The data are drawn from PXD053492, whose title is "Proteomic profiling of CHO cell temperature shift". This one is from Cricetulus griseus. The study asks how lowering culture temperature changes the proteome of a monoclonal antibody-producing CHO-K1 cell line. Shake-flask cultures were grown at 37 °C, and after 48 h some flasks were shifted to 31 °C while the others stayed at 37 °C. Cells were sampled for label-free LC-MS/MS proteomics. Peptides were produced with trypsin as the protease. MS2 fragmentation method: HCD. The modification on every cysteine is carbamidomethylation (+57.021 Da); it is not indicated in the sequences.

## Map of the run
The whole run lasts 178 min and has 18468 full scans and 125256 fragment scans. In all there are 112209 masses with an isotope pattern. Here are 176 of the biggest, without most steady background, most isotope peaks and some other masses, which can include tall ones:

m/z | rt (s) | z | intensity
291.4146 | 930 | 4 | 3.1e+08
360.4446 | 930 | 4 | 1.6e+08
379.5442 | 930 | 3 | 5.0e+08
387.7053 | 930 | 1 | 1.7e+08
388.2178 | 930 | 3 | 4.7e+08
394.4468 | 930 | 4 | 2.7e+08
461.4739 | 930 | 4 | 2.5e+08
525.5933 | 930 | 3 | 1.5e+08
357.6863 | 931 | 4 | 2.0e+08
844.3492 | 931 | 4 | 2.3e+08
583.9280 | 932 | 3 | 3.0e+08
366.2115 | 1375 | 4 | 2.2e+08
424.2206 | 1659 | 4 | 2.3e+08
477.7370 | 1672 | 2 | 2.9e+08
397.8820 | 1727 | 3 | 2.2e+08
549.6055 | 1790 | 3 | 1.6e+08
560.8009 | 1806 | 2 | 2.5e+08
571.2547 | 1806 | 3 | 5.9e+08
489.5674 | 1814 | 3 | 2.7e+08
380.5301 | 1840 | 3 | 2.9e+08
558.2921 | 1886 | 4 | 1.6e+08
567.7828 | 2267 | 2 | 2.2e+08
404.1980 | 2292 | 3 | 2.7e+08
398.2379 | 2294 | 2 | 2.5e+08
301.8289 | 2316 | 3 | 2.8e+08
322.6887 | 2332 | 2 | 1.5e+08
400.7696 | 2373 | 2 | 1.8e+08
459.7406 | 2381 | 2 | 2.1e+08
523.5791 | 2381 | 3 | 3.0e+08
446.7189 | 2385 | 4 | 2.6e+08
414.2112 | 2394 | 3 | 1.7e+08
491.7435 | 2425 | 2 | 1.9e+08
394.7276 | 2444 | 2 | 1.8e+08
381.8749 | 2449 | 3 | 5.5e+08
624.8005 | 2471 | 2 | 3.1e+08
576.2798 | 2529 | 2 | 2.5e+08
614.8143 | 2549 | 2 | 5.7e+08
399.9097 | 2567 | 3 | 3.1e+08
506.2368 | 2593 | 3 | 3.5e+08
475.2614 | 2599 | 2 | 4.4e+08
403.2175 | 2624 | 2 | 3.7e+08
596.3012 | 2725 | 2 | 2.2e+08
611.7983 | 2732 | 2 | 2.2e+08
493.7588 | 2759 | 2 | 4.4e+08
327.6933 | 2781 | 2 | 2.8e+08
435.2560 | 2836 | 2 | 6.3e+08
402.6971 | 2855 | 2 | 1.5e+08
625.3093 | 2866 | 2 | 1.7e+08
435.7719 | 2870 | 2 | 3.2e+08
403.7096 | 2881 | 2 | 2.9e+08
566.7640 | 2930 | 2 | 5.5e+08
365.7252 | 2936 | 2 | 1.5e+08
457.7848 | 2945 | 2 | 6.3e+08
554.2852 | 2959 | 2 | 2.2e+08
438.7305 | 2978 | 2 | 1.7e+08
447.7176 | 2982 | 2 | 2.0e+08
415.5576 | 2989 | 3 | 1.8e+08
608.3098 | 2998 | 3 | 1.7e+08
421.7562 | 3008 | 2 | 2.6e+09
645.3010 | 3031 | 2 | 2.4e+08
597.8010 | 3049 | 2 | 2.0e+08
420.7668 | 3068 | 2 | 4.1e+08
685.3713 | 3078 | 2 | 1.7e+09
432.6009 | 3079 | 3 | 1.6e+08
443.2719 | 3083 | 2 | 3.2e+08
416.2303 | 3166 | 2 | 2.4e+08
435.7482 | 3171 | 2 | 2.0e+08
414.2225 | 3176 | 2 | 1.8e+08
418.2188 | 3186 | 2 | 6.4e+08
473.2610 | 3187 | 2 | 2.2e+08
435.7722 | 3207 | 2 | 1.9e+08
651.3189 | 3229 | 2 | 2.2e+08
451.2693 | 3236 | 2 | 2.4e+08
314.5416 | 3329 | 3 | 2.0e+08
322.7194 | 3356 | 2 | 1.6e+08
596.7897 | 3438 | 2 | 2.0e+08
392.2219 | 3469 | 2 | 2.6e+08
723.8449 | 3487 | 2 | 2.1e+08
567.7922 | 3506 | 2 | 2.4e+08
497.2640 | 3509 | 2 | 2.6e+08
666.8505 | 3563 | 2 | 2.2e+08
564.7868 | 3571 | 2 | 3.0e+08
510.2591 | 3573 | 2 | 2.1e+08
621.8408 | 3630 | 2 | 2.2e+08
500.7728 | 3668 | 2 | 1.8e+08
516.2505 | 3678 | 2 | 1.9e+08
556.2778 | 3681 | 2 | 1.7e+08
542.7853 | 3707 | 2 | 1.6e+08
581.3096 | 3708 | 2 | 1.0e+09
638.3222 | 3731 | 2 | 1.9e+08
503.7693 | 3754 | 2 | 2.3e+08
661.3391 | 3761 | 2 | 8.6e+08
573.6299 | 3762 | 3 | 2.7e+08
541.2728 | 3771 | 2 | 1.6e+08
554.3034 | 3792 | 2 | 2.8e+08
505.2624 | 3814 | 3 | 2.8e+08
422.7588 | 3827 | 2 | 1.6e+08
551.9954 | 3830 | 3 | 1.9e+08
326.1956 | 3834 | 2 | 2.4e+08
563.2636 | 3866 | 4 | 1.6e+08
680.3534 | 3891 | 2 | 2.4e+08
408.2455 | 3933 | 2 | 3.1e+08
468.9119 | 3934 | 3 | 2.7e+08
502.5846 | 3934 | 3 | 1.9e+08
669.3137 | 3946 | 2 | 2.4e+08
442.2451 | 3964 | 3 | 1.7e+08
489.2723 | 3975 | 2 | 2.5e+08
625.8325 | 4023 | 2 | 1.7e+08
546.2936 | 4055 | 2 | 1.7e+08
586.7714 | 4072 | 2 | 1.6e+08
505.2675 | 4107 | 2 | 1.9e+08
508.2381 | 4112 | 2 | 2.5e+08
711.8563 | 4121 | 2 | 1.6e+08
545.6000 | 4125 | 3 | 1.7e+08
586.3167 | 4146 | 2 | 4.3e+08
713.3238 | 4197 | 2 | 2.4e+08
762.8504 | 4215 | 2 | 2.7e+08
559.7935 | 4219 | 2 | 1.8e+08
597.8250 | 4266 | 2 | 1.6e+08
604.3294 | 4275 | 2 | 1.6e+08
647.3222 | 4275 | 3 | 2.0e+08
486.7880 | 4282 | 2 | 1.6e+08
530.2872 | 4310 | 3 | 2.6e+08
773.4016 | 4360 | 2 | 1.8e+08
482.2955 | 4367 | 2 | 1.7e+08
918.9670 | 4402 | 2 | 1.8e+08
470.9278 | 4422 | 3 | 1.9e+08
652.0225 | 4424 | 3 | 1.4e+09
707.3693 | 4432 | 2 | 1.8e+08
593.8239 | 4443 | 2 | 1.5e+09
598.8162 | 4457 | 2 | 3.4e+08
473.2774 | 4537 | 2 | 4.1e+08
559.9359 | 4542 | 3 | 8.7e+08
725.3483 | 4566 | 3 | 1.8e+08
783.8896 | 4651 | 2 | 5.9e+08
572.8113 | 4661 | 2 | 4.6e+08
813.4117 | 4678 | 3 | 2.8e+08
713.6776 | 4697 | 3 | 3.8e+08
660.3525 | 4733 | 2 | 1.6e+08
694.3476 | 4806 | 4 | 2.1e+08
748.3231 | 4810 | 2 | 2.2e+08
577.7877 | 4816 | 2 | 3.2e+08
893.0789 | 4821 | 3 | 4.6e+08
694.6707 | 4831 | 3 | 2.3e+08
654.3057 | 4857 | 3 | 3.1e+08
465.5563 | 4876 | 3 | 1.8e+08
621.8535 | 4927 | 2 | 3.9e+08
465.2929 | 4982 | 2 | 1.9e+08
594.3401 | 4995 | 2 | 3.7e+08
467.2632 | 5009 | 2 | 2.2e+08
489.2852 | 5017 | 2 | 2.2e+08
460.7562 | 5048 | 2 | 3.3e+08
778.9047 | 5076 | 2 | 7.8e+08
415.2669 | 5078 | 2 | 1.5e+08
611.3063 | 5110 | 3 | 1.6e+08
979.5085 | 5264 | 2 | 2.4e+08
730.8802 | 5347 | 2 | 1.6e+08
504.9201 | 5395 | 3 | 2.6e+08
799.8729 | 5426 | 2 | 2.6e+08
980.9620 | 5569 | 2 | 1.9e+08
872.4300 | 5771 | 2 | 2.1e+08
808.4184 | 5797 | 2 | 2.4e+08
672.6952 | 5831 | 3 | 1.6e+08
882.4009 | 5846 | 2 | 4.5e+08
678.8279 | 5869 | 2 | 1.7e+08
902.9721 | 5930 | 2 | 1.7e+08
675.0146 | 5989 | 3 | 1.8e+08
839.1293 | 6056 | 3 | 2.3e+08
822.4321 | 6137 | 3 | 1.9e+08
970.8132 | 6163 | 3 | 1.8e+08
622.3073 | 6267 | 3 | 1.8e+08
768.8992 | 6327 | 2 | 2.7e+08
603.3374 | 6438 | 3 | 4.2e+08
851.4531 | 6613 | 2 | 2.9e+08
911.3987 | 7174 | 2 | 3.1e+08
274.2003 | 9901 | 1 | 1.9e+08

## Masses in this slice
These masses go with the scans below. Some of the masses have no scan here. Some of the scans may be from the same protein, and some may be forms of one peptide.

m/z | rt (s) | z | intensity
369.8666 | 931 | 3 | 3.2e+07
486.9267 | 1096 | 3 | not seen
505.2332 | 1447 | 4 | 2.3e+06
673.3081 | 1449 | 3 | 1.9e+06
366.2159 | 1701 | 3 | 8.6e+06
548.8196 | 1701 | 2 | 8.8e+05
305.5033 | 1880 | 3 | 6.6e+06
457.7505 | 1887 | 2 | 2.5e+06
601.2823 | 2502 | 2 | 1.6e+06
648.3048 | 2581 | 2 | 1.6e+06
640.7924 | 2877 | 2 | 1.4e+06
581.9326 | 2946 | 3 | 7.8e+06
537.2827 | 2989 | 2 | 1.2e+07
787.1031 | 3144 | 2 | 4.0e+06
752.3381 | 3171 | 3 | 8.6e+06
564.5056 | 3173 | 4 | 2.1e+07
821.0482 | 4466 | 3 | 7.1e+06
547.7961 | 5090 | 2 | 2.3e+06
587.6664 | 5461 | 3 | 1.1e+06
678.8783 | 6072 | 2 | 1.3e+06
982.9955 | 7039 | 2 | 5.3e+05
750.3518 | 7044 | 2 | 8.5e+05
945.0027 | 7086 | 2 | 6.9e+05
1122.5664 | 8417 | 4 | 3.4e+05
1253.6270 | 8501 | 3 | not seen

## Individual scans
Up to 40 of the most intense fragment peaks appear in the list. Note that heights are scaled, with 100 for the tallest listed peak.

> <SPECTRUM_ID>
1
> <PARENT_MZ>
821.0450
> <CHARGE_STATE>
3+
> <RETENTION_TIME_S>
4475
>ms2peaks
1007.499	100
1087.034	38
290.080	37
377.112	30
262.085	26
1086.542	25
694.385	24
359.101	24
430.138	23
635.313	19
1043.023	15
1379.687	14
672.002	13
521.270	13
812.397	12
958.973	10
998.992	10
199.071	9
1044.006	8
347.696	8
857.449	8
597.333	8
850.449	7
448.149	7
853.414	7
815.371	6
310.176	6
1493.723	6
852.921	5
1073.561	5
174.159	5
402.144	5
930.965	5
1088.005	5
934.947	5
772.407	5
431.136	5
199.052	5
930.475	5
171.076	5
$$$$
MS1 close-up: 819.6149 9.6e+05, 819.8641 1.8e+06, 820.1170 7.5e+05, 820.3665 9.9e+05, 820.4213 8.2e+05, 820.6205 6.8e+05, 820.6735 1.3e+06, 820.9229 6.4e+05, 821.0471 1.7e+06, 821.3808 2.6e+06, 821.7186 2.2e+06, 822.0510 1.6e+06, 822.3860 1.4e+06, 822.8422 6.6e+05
Peptide call: CESAPGCGVWQRPLIDNPNYK, probability 0.99
From: Calnexin (H671_7g18220, A0A061I3K8)
Fragment assignments: 310.176 [y2], 521.270 [y4], 635.313 [y5], 1073.561 [y9], 772.407 [y12(2+)], 850.449 [y14(2+)], 958.973 [y16(2+)], 1007.499 [y17(2+)], 1043.023 [y18(2+)], 1086.542 [y19(2+)], 290.080 [b2], 377.112 [b3], 448.149 [b4], 998.992 [y17-NH3(2+)], 359.101 [b3-H2O], 430.138 [b4-H2O], 262.085 [a2], 815.371 [precursor-NH3(3+)]

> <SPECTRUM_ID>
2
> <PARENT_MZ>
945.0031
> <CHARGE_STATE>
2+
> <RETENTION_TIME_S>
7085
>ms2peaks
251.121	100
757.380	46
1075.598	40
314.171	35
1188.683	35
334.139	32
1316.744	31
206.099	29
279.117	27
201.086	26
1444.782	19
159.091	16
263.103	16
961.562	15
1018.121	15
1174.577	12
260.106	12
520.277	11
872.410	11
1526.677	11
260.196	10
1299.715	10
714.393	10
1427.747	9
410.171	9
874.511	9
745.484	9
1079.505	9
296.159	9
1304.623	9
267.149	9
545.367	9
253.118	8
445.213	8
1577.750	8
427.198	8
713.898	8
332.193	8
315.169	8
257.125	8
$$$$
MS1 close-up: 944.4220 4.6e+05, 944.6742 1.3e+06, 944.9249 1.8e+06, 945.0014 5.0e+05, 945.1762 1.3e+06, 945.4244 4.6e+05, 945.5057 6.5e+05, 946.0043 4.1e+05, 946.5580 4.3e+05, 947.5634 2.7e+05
Peptide call: EALMQQLNSESLTALLK, probability 0.99
From: Peroxisomal biogenesis factor 3 (Pex3, G3H6X1)
Fragment assignments: 260.196 [y2], 545.367 [y5], 745.484 [y7], 874.511 [y8], 961.562 [y9], 1075.598 [y10], 1188.683 [y11], 1316.744 [y12], 1444.782 [y13], 201.086 [b2], 314.171 [b3], 445.213 [b4], 1299.715 [y12-NH3], 713.898 [y13-H2O(2+)], 714.393 [y13-NH3(2+)], 296.159 [b3-H2O], 427.198 [b4-H2O], 257.125 [internal QQ], 260.106 [internal MQ]

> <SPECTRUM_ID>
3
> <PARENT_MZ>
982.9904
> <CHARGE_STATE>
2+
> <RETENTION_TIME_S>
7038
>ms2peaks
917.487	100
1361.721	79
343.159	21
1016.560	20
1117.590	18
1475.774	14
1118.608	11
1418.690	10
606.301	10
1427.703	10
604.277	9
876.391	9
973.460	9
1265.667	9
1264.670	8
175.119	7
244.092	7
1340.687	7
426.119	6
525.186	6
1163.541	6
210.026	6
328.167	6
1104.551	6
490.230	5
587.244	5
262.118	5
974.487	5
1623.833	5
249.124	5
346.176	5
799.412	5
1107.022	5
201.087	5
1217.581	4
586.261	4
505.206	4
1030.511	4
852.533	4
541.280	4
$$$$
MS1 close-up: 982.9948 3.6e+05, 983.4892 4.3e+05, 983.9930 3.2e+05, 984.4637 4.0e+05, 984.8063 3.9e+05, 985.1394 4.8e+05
Peptide call: VDQFNPFTVPTISAICR, probability 0.99
From: DNA primase (Prim1, G3HRM7)
Fragment assignments: 175.119 [y1], 606.301 [y5], 917.487 [y8], 1016.560 [y9], 1117.590 [y10], 1264.670 [y11], 1361.721 [y12], 1475.774 [y13], 343.159 [b3], 490.230 [b4], 604.277 [b5], 586.261 [b5-H2O], 587.244 [b5-NH3], 1030.511 [b9-H2O], 974.487 [precursor-NH3(2+)], 244.092 [internal DQ], 249.124 [internal FT], 262.118 [internal FN], 328.167 [internal PFT-H2O], 346.176 [internal PFT], 505.206 [internal DQFN], 1265.667 [y11 13C]

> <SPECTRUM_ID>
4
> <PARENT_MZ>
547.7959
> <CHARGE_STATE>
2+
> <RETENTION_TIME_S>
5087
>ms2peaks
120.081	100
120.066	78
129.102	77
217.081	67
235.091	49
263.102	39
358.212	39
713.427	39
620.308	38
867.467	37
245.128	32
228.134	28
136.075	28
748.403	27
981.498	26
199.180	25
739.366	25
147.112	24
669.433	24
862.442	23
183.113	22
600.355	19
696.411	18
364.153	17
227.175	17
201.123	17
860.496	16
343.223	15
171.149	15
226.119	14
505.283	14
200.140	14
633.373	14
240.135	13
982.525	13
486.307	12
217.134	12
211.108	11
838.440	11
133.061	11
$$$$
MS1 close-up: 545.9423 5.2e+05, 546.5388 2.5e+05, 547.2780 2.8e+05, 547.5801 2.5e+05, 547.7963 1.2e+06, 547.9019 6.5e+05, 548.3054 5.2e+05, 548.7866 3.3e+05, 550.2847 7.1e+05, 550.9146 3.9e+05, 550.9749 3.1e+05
Peptide call: LNKPFLFDT, probability 0.99
From: Calnexin (H671_7g18220, A0A061I3K8)
Fragment assignments: 120.066 [y1], 235.091 [y2], 739.366 [y6], 867.467 [y7], 981.498 [y8], 228.134 [b2], 600.355 [b5], 713.427 [b6], 860.496 [b7], 217.081 [y2-H2O], 364.153 [y3-H2O], 211.108 [b2-NH3], 696.411 [b6-NH3], 200.140 [a2], 217.134 [internal PF-CO], 245.128 [internal PF], 263.102 [internal FD], 358.212 [internal PFL], 486.307 [internal KPFL], 505.283 [internal PFLF], 620.308 [internal PFLFD], 120.081 [imm(F)]

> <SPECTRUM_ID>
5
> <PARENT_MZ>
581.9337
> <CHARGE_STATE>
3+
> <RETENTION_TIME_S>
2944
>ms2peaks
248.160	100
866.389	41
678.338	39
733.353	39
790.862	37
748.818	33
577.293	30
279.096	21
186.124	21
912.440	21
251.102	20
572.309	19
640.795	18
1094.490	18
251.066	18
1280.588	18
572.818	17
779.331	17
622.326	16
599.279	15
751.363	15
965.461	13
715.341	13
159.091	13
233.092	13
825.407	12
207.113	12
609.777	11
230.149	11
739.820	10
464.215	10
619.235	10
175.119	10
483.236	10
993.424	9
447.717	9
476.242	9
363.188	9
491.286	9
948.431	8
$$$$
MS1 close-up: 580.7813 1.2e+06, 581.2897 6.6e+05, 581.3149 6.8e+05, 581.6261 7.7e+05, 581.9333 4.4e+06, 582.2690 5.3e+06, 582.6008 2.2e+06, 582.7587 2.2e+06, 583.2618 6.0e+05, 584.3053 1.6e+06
Peptide call: YDGKWEVDEMKDTK, probability 0.99
From: Calnexin (H671_7g18220, A0A061I3K8)
Fragment assignments: 248.160 [y2], 363.188 [y3], 491.286 [y4], 622.326 [y5], 751.363 [y6], 866.389 [y7], 965.461 [y8], 483.236 [y8(2+)], 1094.490 [y9], 1280.588 [y10], 640.795 [y10(2+)], 733.353 [y12(2+)], 790.862 [y13(2+)], 279.096 [b2], 464.215 [b4], 779.331 [b6], 993.424 [b8], 748.818 [b12(2+)], 230.149 [y2-H2O], 948.431 [y8-NH3], 739.820 [b12-H2O(2+)], 251.102 [a2], 186.124 [internal GK], 159.091 [imm(W)]

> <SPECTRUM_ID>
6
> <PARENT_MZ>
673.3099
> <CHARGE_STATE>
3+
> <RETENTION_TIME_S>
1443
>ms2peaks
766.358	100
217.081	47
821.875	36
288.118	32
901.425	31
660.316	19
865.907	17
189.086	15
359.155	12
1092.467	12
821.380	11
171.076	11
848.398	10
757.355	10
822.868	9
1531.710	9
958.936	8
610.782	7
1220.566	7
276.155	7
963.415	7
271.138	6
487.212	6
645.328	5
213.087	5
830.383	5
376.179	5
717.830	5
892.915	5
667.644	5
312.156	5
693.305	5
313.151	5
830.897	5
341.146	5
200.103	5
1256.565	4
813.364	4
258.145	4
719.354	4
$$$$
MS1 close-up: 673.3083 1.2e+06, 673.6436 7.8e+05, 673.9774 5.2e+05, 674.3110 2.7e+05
Peptide call: TDAAQPDVKEDEGKEEEK, probability 0.99
From: Calnexin (H671_7g18220, A0A061I3K8)
Fragment assignments: 276.155 [y2], 719.354 [y6], 848.398 [y7], 963.415 [y8], 1092.467 [y9], 1220.566 [y10], 610.782 [y10(2+)], 660.316 [y11(2+)], 717.830 [y12(2+)], 1531.710 [y13], 766.358 [y13(2+)], 830.383 [y14(2+)], 865.907 [y15(2+)], 901.425 [y16(2+)], 958.936 [y17(2+)], 217.081 [b2], 288.118 [b3], 359.155 [b4], 487.212 [b5], 258.145 [y2-H2O], 757.355 [y13-H2O(2+)], 821.380 [y14-H2O(2+)], 821.875 [y14-NH3(2+)], 892.915 [y16-NH3(2+)], 341.146 [b4-H2O], 189.086 [a2], 200.103 [internal AQ], 213.087 [internal PD], 271.138 [internal AAQ], 312.156 [internal PDV]

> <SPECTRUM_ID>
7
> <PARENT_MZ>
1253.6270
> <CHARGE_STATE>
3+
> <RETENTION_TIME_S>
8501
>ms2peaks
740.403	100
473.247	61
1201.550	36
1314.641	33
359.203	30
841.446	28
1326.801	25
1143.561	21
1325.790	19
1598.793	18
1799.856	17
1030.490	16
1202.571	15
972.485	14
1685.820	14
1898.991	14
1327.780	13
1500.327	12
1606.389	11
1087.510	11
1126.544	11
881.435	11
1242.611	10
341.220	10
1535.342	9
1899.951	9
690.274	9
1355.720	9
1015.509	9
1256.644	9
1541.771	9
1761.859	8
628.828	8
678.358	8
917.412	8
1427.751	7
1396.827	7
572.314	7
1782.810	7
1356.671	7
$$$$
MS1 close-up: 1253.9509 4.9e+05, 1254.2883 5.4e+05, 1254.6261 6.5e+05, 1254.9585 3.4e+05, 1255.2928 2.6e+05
Peptide call: ILNPDNSFEILVDQYVVNSGNLLNDMTPAVNPSR, probability 0.99
From: Calnexin (H671_7g18220, A0A061I3K8)
Fragment assignments: 359.203 [y3], 473.247 [y4], 572.314 [y5], 740.403 [y7], 841.446 [y8], 972.485 [y9], 1087.510 [y10], 1201.550 [y11], 1314.641 [y12], 1427.751 [y13], 1541.771 [y14], 1685.820 [y16], 1799.856 [y17], 1202.571 [y22(2+)], 341.220 [b3], 1030.490 [b9], 1143.561 [b10], 1256.644 [b11], 1355.720 [b12], 1598.793 [b14], 1761.859 [b15], 1782.810 [y17-NH3], 1356.671 [y25-NH3(2+)], 1126.544 [b10-NH3], 690.274 [internal PDNSFE]

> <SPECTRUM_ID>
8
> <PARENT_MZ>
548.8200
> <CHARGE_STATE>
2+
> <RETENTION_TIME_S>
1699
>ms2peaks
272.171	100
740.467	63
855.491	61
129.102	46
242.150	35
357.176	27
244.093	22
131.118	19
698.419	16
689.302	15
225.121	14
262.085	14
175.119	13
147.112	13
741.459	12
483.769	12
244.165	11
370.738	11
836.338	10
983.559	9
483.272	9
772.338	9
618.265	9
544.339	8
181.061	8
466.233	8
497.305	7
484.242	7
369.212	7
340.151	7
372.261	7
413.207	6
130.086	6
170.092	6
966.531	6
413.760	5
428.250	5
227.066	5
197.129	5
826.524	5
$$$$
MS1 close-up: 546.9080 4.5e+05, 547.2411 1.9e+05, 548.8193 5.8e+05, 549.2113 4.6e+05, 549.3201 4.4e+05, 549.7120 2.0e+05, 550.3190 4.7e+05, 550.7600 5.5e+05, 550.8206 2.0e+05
Peptide call: IQDPVTAKPK, probability 0.99
From: Bifunctional methylenetetrahydrofolate dehydrogenase/cyclohydrolase, mitochondrial (Mthfd2, G3I4A7)
Fragment assignments: 147.112 [y1], 244.165 [y2], 372.261 [y3], 544.339 [y5], 740.467 [y7], 370.738 [y7(2+)], 855.491 [y8], 428.250 [y8(2+)], 983.559 [y9], 242.150 [b2], 357.176 [b3], 129.102 [y1-H2O], 130.086 [y1-NH3], 966.531 [y9-NH3], 483.272 [y9-H2O(2+)], 483.769 [y9-NH3(2+)], 225.121 [b2-NH3], 340.151 [b3-NH3], 197.129 [internal PV], 244.093 [internal QD], 369.212 [internal PVTA], 497.305 [internal PVTAK]

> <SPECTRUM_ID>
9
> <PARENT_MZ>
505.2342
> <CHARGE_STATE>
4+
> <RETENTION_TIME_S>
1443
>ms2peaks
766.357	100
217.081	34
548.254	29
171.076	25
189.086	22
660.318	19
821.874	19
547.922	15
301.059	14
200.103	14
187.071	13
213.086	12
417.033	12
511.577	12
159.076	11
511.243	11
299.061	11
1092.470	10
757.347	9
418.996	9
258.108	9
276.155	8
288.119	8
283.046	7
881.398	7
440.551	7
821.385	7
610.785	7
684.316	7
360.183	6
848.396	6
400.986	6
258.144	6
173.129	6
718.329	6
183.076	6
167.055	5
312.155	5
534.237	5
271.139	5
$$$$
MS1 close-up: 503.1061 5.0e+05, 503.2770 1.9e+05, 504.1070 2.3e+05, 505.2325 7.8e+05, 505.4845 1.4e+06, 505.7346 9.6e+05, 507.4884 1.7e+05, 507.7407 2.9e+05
The same neutral mass as scan 6, in a different charge state and at about the same time. Recurring here: that scan's b2, b3, y2, y7, y9, y10(2+), y11(2+) and y13(2+).
Peptide call: TDAAQPDVKEDEGKEEEK, probability 0.99
From: Calnexin (H671_7g18220, A0A061I3K8)
Fragment assignments: 276.155 [y2], 534.237 [y4], 360.183 [y6(2+)], 848.396 [y7], 1092.470 [y9], 610.785 [y10(2+)], 660.318 [y11(2+)], 440.551 [y11(3+)], 766.357 [y13(2+)], 511.243 [y13(3+)], 217.081 [b2], 288.119 [b3], 258.144 [y2-H2O], 757.347 [y13-H2O(2+)], 821.385 [y14-H2O(2+)], 821.874 [y14-NH3(2+)], 189.086 [a2], 159.076 [internal DA-CO], 187.071 [internal DA], 200.103 [internal AQ], 213.086 [internal PD], 258.108 [internal DAA], 271.139 [internal AAQ], 312.155 [internal PDV], 684.316 [internal PDVKED], 511.577 [y13(3+) 13C]

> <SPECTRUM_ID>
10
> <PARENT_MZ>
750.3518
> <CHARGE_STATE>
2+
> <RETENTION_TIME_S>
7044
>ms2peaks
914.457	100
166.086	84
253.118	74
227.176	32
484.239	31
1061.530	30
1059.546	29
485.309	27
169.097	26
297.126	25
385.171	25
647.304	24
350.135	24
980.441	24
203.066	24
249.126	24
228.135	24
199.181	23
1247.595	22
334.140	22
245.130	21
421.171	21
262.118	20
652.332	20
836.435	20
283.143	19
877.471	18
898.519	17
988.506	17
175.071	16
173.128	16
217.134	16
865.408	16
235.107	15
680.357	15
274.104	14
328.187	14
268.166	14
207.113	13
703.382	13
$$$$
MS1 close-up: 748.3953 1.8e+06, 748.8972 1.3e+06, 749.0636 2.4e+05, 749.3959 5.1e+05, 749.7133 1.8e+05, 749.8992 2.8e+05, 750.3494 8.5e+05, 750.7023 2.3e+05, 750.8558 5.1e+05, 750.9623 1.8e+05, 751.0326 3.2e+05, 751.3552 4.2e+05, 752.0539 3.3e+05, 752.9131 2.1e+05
Peptide call: APVPTGEVYFADSF, probability 0.99
From: Calnexin (H671_7g18220, A0A061I3K8)
Fragment assignments: 166.086 [y1], 253.118 [y2], 169.097 [b2], 268.166 [b3], 652.332 [b7], 914.457 [b9], 1061.530 [b10], 1247.595 [b12], 235.107 [y2-H2O], 350.135 [y3-H2O], 421.171 [y4-H2O], 175.071 [internal DS-CO], 203.066 [internal DS], 274.104 [internal ADS], 334.140 [internal FAD], 385.171 [internal PTGE], 484.239 [internal PTGEV], 647.304 [internal PTGEVY]

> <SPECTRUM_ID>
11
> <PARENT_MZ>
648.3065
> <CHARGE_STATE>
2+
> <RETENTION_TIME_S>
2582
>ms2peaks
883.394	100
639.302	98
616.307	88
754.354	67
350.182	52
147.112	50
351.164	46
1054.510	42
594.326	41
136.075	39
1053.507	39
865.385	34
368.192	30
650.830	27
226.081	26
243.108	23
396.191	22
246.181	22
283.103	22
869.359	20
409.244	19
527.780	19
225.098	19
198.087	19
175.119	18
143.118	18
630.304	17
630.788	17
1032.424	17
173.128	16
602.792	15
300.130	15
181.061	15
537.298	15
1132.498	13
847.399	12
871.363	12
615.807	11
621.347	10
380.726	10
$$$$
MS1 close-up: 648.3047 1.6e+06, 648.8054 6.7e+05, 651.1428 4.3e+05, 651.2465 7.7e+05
Peptide call: QNGIECGGAYVK, probability 0.99
From: Calnexin (H671_7g18220, A0A061I3K8)
Fragment assignments: 147.112 [y1], 246.181 [y2], 409.244 [y3], 537.298 [y5], 594.326 [y6], 754.354 [y7], 883.394 [y8], 1053.507 [y10], 243.108 [b2], 300.130 [b3], 865.385 [y8-H2O], 225.098 [b2-H2O], 226.081 [b2-NH3], 283.103 [b3-NH3], 396.191 [b4-NH3], 869.359 [b9-H2O], 1032.424 [b10-H2O], 639.302 [precursor-H2O(2+)], 136.075 [imm(Y)], 1054.510 [y10 13C]

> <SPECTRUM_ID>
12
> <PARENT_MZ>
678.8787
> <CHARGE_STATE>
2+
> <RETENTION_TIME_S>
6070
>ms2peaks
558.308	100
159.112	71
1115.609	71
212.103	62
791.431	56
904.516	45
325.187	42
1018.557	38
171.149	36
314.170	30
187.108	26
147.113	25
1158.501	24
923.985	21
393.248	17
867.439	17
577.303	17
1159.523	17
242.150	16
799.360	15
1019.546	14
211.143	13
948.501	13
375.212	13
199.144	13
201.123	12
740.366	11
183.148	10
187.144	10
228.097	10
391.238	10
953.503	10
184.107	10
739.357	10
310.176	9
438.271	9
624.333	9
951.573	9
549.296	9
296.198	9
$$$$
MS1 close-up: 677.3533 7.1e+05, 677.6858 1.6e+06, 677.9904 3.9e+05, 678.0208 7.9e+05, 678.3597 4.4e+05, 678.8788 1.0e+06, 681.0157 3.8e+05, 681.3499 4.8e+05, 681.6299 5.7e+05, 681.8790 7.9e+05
Peptide call: AGIPNLITADMIK, probability 0.99
From: Bifunctional methylenetetrahydrofolate dehydrogenase/cyclohydrolase, mitochondrial (Mthfd2, G3I4A7)
Fragment assignments: 147.113 [y1], 391.238 [y3], 577.303 [y5], 791.431 [y7], 904.516 [y8], 1018.557 [y9], 1115.609 [y10], 558.308 [y10(2+)], 242.150 [b3], 183.148 [internal IP-CO], 184.107 [internal PN-CO], 211.143 [internal IP], 212.103 [internal PN], 325.187 [internal IPN], 438.271 [internal IPNL]

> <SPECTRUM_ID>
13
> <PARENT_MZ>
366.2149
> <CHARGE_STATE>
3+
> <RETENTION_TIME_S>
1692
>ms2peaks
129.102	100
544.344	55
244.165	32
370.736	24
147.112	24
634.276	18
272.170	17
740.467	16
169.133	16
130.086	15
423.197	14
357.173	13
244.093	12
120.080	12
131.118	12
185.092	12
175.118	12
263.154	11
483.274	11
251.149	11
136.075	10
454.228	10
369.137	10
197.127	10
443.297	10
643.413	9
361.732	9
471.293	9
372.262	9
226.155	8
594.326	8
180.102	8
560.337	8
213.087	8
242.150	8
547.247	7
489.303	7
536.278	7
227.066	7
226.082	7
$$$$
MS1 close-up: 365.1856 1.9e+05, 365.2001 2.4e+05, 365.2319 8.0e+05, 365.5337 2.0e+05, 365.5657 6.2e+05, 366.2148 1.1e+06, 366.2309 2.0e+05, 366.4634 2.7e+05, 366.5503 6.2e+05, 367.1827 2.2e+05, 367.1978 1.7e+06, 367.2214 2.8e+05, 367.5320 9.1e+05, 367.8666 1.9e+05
Same neutral mass as scan 8, at another charge and at about the same time. Shared peaks include scan 8's b2, b3, y1, y2, y3, y5, y7 and y7(2+).
Peptide call: IQDPVTAKPK, probability 0.99
From: Bifunctional methylenetetrahydrofolate dehydrogenase/cyclohydrolase, mitochondrial (Mthfd2, G3I4A7)
Fragment assignments: 147.112 [y1], 244.165 [y2], 372.262 [y3], 443.297 [y4], 544.344 [y5], 643.413 [y6], 740.467 [y7], 370.736 [y7(2+)], 242.150 [b2], 357.173 [b3], 454.228 [b4], 129.102 [y1-H2O], 130.086 [y1-NH3], 226.155 [y2-H2O], 361.732 [y7-H2O(2+)], 483.274 [y9-H2O(2+)], 169.133 [internal PV-CO], 185.092 [internal DP-CO], 197.127 [internal PV], 213.087 [internal DP], 244.093 [internal QD]
Likely also present: HLDGIADVKK (3+, m/z 365.88): 251.149 [b2], 423.197 [b4], 489.303 [y4], 536.278 [b5], 560.337 [y5]

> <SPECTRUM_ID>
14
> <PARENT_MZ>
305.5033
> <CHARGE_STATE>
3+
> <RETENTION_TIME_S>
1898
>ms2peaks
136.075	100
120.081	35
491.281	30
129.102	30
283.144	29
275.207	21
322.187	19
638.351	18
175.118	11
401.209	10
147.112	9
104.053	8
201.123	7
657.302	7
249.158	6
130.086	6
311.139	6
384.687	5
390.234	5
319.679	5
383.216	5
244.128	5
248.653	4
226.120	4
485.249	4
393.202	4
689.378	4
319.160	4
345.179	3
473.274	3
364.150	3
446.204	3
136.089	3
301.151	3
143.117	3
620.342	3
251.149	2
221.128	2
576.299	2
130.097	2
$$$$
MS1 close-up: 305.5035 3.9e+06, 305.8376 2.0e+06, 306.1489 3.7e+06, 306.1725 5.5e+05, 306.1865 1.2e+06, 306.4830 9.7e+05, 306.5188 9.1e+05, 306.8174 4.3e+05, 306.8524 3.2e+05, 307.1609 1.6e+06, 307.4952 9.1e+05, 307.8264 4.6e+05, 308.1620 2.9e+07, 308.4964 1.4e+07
Peptide call: IYFTDKK, probability 0.99
From: Calnexin (H671_7g18220, A0A061I3K8)
Fragment assignments: 147.112 [y1], 275.207 [y2], 390.234 [y3], 491.281 [y4], 638.351 [y5], 319.679 [y5(2+)], 401.209 [y6(2+)], 129.102 [y1-H2O], 130.086 [y1-NH3], 473.274 [y4-H2O], 620.342 [y5-H2O], 249.158 [a2], 244.128 [internal DK], 283.144 [internal YF-CO], 311.139 [internal YF], 345.179 [internal TDK], 364.150 [internal FTD], 120.081 [imm(F)], 136.075 [imm(Y)]

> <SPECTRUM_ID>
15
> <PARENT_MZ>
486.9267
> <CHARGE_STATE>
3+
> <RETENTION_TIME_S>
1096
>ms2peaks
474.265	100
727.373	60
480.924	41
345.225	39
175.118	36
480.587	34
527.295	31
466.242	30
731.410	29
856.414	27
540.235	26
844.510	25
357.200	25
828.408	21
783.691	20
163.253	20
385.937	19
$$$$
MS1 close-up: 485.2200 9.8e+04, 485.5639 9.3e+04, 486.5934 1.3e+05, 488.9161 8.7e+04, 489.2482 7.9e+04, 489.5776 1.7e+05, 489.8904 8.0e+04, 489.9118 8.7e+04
Peptide call: LRQEAEEKEVAR as its M+1 isotope, probability 0.99
From: Bromodomain-containing protein 4-like (LOC113832785, A0A9J7EYU5)
Fragment assignments: 175.118 [y1], 345.225 [y3], 474.265 [y4], 731.410 [y6], 466.242 [y8(2+)], 527.295 [b4], 727.373 [b6], 856.414 [b7], 357.200 [y6-H2O(2+)], 480.587 [precursor-H2O(3+)], 480.924 [precursor-NH3(3+)]

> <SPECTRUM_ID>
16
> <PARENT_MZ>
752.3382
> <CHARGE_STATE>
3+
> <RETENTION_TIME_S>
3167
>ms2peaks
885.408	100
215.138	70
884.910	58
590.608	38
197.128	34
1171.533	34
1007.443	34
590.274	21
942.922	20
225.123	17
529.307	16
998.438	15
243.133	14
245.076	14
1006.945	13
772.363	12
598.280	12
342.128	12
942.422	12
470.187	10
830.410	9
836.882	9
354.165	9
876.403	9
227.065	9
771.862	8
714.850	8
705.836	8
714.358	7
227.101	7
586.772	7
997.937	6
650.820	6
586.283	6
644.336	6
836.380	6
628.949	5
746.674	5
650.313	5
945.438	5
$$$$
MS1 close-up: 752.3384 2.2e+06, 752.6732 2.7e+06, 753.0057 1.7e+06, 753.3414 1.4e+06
Peptide call: EIEDPEDQKPEDWDERPK, probability 0.99
From: Calnexin (H671_7g18220, A0A061I3K8)
Fragment assignments: 529.307 [y4], 644.336 [y5], 830.410 [y6], 945.438 [y7], 1171.533 [y9], 650.313 [y10(2+)], 714.358 [y11(2+)], 771.862 [y12(2+)], 836.380 [y13(2+)], 884.910 [y14(2+)], 942.422 [y15(2+)], 1006.945 [y16(2+)], 243.133 [b2], 705.836 [y11-NH3(2+)], 876.403 [y14-NH3(2+)], 997.937 [y16-H2O(2+)], 998.438 [y16-NH3(2+)], 225.123 [b2-H2O], 354.165 [b3-H2O], 215.138 [a2], 746.674 [precursor-NH3(3+)], 227.065 [internal ED-H2O], 227.101 [internal PE], 245.076 [internal ED], 342.128 [internal EDP], 470.187 [internal PEDQ], 598.280 [internal PEDQK], 650.820 [y10(2+) 13C], 772.363 [y12(2+) 13C], 836.882 [y13(2+) 13C], 885.408 [y14(2+) 13C], 942.922 [y15(2+) 13C]

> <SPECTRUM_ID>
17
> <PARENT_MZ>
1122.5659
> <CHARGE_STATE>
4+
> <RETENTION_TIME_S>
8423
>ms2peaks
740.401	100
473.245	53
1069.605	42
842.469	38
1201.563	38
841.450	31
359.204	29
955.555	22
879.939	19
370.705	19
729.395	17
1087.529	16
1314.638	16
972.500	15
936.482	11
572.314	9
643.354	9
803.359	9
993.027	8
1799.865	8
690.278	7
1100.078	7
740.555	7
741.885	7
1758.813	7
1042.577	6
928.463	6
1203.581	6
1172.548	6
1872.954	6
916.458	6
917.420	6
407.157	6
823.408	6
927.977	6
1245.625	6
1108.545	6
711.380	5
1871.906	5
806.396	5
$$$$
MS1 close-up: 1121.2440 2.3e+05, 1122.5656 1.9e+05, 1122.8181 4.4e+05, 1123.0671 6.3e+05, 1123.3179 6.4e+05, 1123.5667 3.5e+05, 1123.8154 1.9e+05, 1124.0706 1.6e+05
Against scan 7, this peptide measures about 728.38 Da heavier. Shared peaks include that scan's y5, y7, y8, y9, y10, y11, y12 and y17. Shifted by that mass: that scan's b3 to 1069.605 (b9 here).
Peptide call: THLYTLILNPDNSFEILVDQYVVNSGNLLNDMTPAVNPSR, probability 0.99
From: Calnexin (H671_7g18220, A0A061I3K8)
Fragment assignments: 359.204 [y3], 473.245 [y4], 572.314 [y5], 643.354 [y6], 740.401 [y7], 370.705 [y7(2+)], 841.450 [y8], 972.500 [y9], 1087.529 [y10], 1201.563 [y11], 1314.638 [y12], 1799.865 [y17], 729.395 [b6], 842.469 [b7], 955.555 [b8], 1069.605 [b9], 741.885 [b13(2+)], 879.939 [b15(2+)], 936.482 [b16(2+)], 993.027 [b17(2+)], 1042.577 [b18(2+)], 1100.078 [b19(2+)], 1245.625 [b21(2+)], 711.380 [b6-H2O], 806.396 [b14-H2O(2+)], 927.977 [b16-NH3(2+)], 407.157 [internal DQY], 690.278 [internal PDNSFE]

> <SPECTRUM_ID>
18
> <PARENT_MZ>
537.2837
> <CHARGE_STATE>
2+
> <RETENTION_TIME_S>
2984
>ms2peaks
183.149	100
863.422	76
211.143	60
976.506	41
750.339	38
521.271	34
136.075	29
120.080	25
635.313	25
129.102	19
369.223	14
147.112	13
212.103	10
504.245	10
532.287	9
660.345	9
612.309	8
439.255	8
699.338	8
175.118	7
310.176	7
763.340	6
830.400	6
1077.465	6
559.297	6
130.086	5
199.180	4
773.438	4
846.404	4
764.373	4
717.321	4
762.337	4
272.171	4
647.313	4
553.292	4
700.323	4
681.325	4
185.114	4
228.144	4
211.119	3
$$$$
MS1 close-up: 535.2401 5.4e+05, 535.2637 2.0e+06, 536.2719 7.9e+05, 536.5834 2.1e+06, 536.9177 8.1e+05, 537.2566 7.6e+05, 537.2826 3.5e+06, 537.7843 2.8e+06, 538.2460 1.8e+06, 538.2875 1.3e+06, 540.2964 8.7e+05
Against scan 1, this peptide measures about 1387.56 Da lighter. The peaks in common include scan 1's y2, y4 and y5.
Peptide call: PLIDNPNYK, probability 0.99
From: Calnexin (H671_7g18220, A0A061I3K8)
Fragment assignments: 147.112 [y1], 310.176 [y2], 521.271 [y4], 635.313 [y5], 750.339 [y6], 863.422 [y7], 976.506 [y8], 211.143 [b2], 439.255 [b4], 553.292 [b5], 129.102 [y1-H2O], 130.086 [y1-NH3], 504.245 [y4-NH3], 846.404 [y7-NH3], 183.149 [a2], 212.103 [internal NP], 136.075 [imm(Y)]

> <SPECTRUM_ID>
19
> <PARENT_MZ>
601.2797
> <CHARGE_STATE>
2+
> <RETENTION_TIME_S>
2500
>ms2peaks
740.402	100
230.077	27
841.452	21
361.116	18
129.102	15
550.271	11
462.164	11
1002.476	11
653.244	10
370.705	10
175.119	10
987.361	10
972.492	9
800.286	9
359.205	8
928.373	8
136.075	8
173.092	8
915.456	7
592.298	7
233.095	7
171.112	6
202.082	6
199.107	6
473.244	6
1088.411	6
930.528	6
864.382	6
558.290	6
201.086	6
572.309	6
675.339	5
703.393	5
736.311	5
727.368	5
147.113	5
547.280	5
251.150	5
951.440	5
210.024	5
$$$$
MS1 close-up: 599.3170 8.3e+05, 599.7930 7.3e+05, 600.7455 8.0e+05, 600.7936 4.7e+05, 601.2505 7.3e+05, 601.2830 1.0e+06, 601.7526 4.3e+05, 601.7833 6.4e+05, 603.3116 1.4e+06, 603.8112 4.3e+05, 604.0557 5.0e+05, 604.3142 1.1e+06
Relative to scan 7, this peptide measures about 2557.31 Da lighter. Shared peaks include scan 7's y3, y4, y5, y7, y8 and y9.
Peptide call: NDMTPAVNPSR, probability 0.99
From: Calnexin (H671_7g18220, A0A061I3K8)
Fragment assignments: 175.119 [y1], 359.205 [y3], 473.244 [y4], 572.309 [y5], 740.402 [y7], 370.705 [y7(2+)], 841.452 [y8], 972.492 [y9], 230.077 [b2], 361.116 [b3], 462.164 [b4], 202.082 [a2], 171.112 [internal AV], 199.107 [internal TP], 233.095 [internal MT]

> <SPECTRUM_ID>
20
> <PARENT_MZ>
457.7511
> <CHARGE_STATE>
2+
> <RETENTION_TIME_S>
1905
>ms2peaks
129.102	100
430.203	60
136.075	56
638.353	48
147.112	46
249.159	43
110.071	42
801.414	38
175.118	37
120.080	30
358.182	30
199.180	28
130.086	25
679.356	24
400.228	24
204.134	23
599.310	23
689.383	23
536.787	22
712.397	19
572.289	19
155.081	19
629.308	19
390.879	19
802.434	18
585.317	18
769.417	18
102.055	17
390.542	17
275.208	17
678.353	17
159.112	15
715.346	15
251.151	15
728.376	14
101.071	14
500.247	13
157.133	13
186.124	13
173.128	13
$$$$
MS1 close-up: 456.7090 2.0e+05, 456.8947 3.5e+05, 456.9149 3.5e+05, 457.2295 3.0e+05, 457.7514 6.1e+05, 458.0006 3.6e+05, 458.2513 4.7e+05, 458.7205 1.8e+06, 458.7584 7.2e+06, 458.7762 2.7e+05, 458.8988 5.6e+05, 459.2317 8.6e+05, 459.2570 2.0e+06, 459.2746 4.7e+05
Same neutral mass as scan 14, at another charge and at about the same time. Recurring here: that scan's y1, y2 and y5.
Peptide call: IYFTDKK, probability 0.90
From: Calnexin (H671_7g18220, A0A061I3K8)
Fragment assignments: 147.112 [y1], 275.208 [y2], 638.353 [y5], 801.414 [y6], 129.102 [y1-H2O], 130.086 [y1-NH3], 249.159 [a2], 120.080 [imm(F)], 136.075 [imm(Y)]

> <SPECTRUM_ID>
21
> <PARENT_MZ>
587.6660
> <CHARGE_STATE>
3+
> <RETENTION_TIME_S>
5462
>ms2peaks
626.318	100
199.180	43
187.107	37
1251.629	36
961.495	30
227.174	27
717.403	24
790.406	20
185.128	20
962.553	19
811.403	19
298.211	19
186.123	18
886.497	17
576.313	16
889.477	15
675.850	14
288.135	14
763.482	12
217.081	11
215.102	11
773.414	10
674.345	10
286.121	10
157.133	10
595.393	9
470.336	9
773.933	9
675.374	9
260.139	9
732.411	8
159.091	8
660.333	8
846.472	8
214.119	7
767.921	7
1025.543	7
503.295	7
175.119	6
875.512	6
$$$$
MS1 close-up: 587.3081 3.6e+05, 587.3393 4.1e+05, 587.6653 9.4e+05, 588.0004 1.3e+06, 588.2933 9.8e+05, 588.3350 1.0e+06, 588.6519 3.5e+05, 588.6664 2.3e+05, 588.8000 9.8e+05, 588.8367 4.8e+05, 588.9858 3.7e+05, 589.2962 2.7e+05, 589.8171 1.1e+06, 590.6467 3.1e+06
Peptide call: ILALVPETIHEELQR, probability 0.99
From: DNA primase (Prim1, G3HRM7)
Fragment assignments: 175.119 [y1], 674.345 [y5], 811.403 [y6], 1025.543 [y8], 1251.629 [y10], 626.318 [y10(2+)], 675.850 [y11(2+)], 767.921 [y13(2+)], 227.174 [b2], 298.211 [b3], 199.180 [a2], 157.133 [internal LA-CO], 185.128 [internal LA]

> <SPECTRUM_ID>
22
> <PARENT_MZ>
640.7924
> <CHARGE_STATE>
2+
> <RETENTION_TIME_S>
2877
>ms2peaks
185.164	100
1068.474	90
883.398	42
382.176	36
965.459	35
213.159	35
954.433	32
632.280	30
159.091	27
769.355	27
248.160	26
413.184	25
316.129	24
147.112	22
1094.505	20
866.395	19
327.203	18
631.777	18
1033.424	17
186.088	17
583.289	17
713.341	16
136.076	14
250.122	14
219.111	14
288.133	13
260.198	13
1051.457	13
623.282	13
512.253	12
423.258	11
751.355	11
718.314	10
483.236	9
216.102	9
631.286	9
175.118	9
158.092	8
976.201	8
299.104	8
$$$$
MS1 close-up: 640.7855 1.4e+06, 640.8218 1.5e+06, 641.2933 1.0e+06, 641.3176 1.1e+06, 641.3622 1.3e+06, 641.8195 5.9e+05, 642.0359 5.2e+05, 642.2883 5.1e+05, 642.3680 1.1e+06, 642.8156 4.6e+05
Compared with scan 5, this peptide measures about 463.21 Da lighter. The peaks in common include that scan's y2, y6, y7, y8, y8(2+) and y9. Moved by the same mass: that scan's b6 to 316.129 (b2 here).
Peptide call: WEVDEMKDTK, probability 0.99
From: Calnexin (H671_7g18220, A0A061I3K8)
Fragment assignments: 147.112 [y1], 248.160 [y2], 751.355 [y6], 866.395 [y7], 965.459 [y8], 483.236 [y8(2+)], 1094.505 [y9], 316.129 [b2], 1033.424 [b8], 288.133 [a2], 632.280 [precursor-NH3(2+)], 159.091 [imm(W)]

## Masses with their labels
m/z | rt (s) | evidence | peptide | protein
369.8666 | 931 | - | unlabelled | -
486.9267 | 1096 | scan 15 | LRQEAEEKEVAR as its M+1 isotope | Bromodomain-containing protein 4-like (A0A9J7EYU5)
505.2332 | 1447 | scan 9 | TDAAQPDVKEDEGKEEEK | Calnexin (A0A061I3K8)
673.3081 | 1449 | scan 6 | TDAAQPDVKEDEGKEEEK | Calnexin (A0A061I3K8)
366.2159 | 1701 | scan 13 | IQDPVTAKPK | Mthfd2
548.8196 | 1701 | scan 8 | IQDPVTAKPK | Mthfd2
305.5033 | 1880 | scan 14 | IYFTDKK | Calnexin (A0A061I3K8)
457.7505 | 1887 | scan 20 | IYFTDKK | Calnexin (A0A061I3K8)
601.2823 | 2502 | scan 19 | NDMTPAVNPSR | Calnexin (A0A061I3K8)
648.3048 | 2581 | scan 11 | QNGIECGGAYVK | Calnexin (A0A061I3K8)
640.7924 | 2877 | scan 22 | WEVDEMKDTK | Calnexin (A0A061I3K8)
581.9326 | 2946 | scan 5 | YDGKWEVDEMKDTK | Calnexin (A0A061I3K8)
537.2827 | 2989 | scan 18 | PLIDNPNYK | Calnexin (A0A061I3K8)
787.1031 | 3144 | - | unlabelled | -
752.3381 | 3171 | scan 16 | EIEDPEDQKPEDWDERPK | Calnexin (A0A061I3K8)
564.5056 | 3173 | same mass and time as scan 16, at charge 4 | EIEDPEDQKPEDWDERPK | Calnexin (A0A061I3K8)
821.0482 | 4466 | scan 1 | CESAPGCGVWQRPLIDNPNYK | Calnexin (A0A061I3K8)
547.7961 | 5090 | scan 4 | LNKPFLFDT | Calnexin (A0A061I3K8)
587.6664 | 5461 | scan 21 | ILALVPETIHEELQR | Prim1
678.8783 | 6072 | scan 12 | AGIPNLITADMIK | Mthfd2
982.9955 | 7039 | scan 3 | VDQFNPFTVPTISAICR | Prim1
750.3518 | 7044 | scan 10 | APVPTGEVYFADSF | Calnexin (A0A061I3K8)
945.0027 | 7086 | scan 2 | EALMQQLNSESLTALLK | Pex3
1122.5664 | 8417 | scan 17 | THLYTLILNPDNSFEILVDQYVVNSGNLLNDMTPAVNPSR | Calnexin (A0A061I3K8)
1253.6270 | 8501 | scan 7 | ILNPDNSFEILVDQYVVNSGNLLNDMTPAVNPSR | Calnexin (A0A061I3K8)

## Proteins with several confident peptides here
- Scans 1, 4, 5, 6, 7, 9, 10, 11, 14, 16, 17, 18, 19, 20 and 22: 13 peptides of Calnexin (H671_7g18220, A0A061I3K8). These scans cover residues 63-76, 101-114, 136-144, 156-167, 229-293, 361-381 and 518-535 of its 1479 residues.
- Scans 3 and 21: 2 peptides of DNA primase (Prim1, G3HRM7). These scans cover residues 243-257 and 338-354 of its 419 residues.
- Scans 8, 12 and 13: 2 peptides of Bifunctional methylenetetrahydrofolate dehydrogenase/cyclohydrolase, mitochondrial (Mthfd2, G3I4A7). These scans cover residues 254-266 and 279-288 of its 350 residues.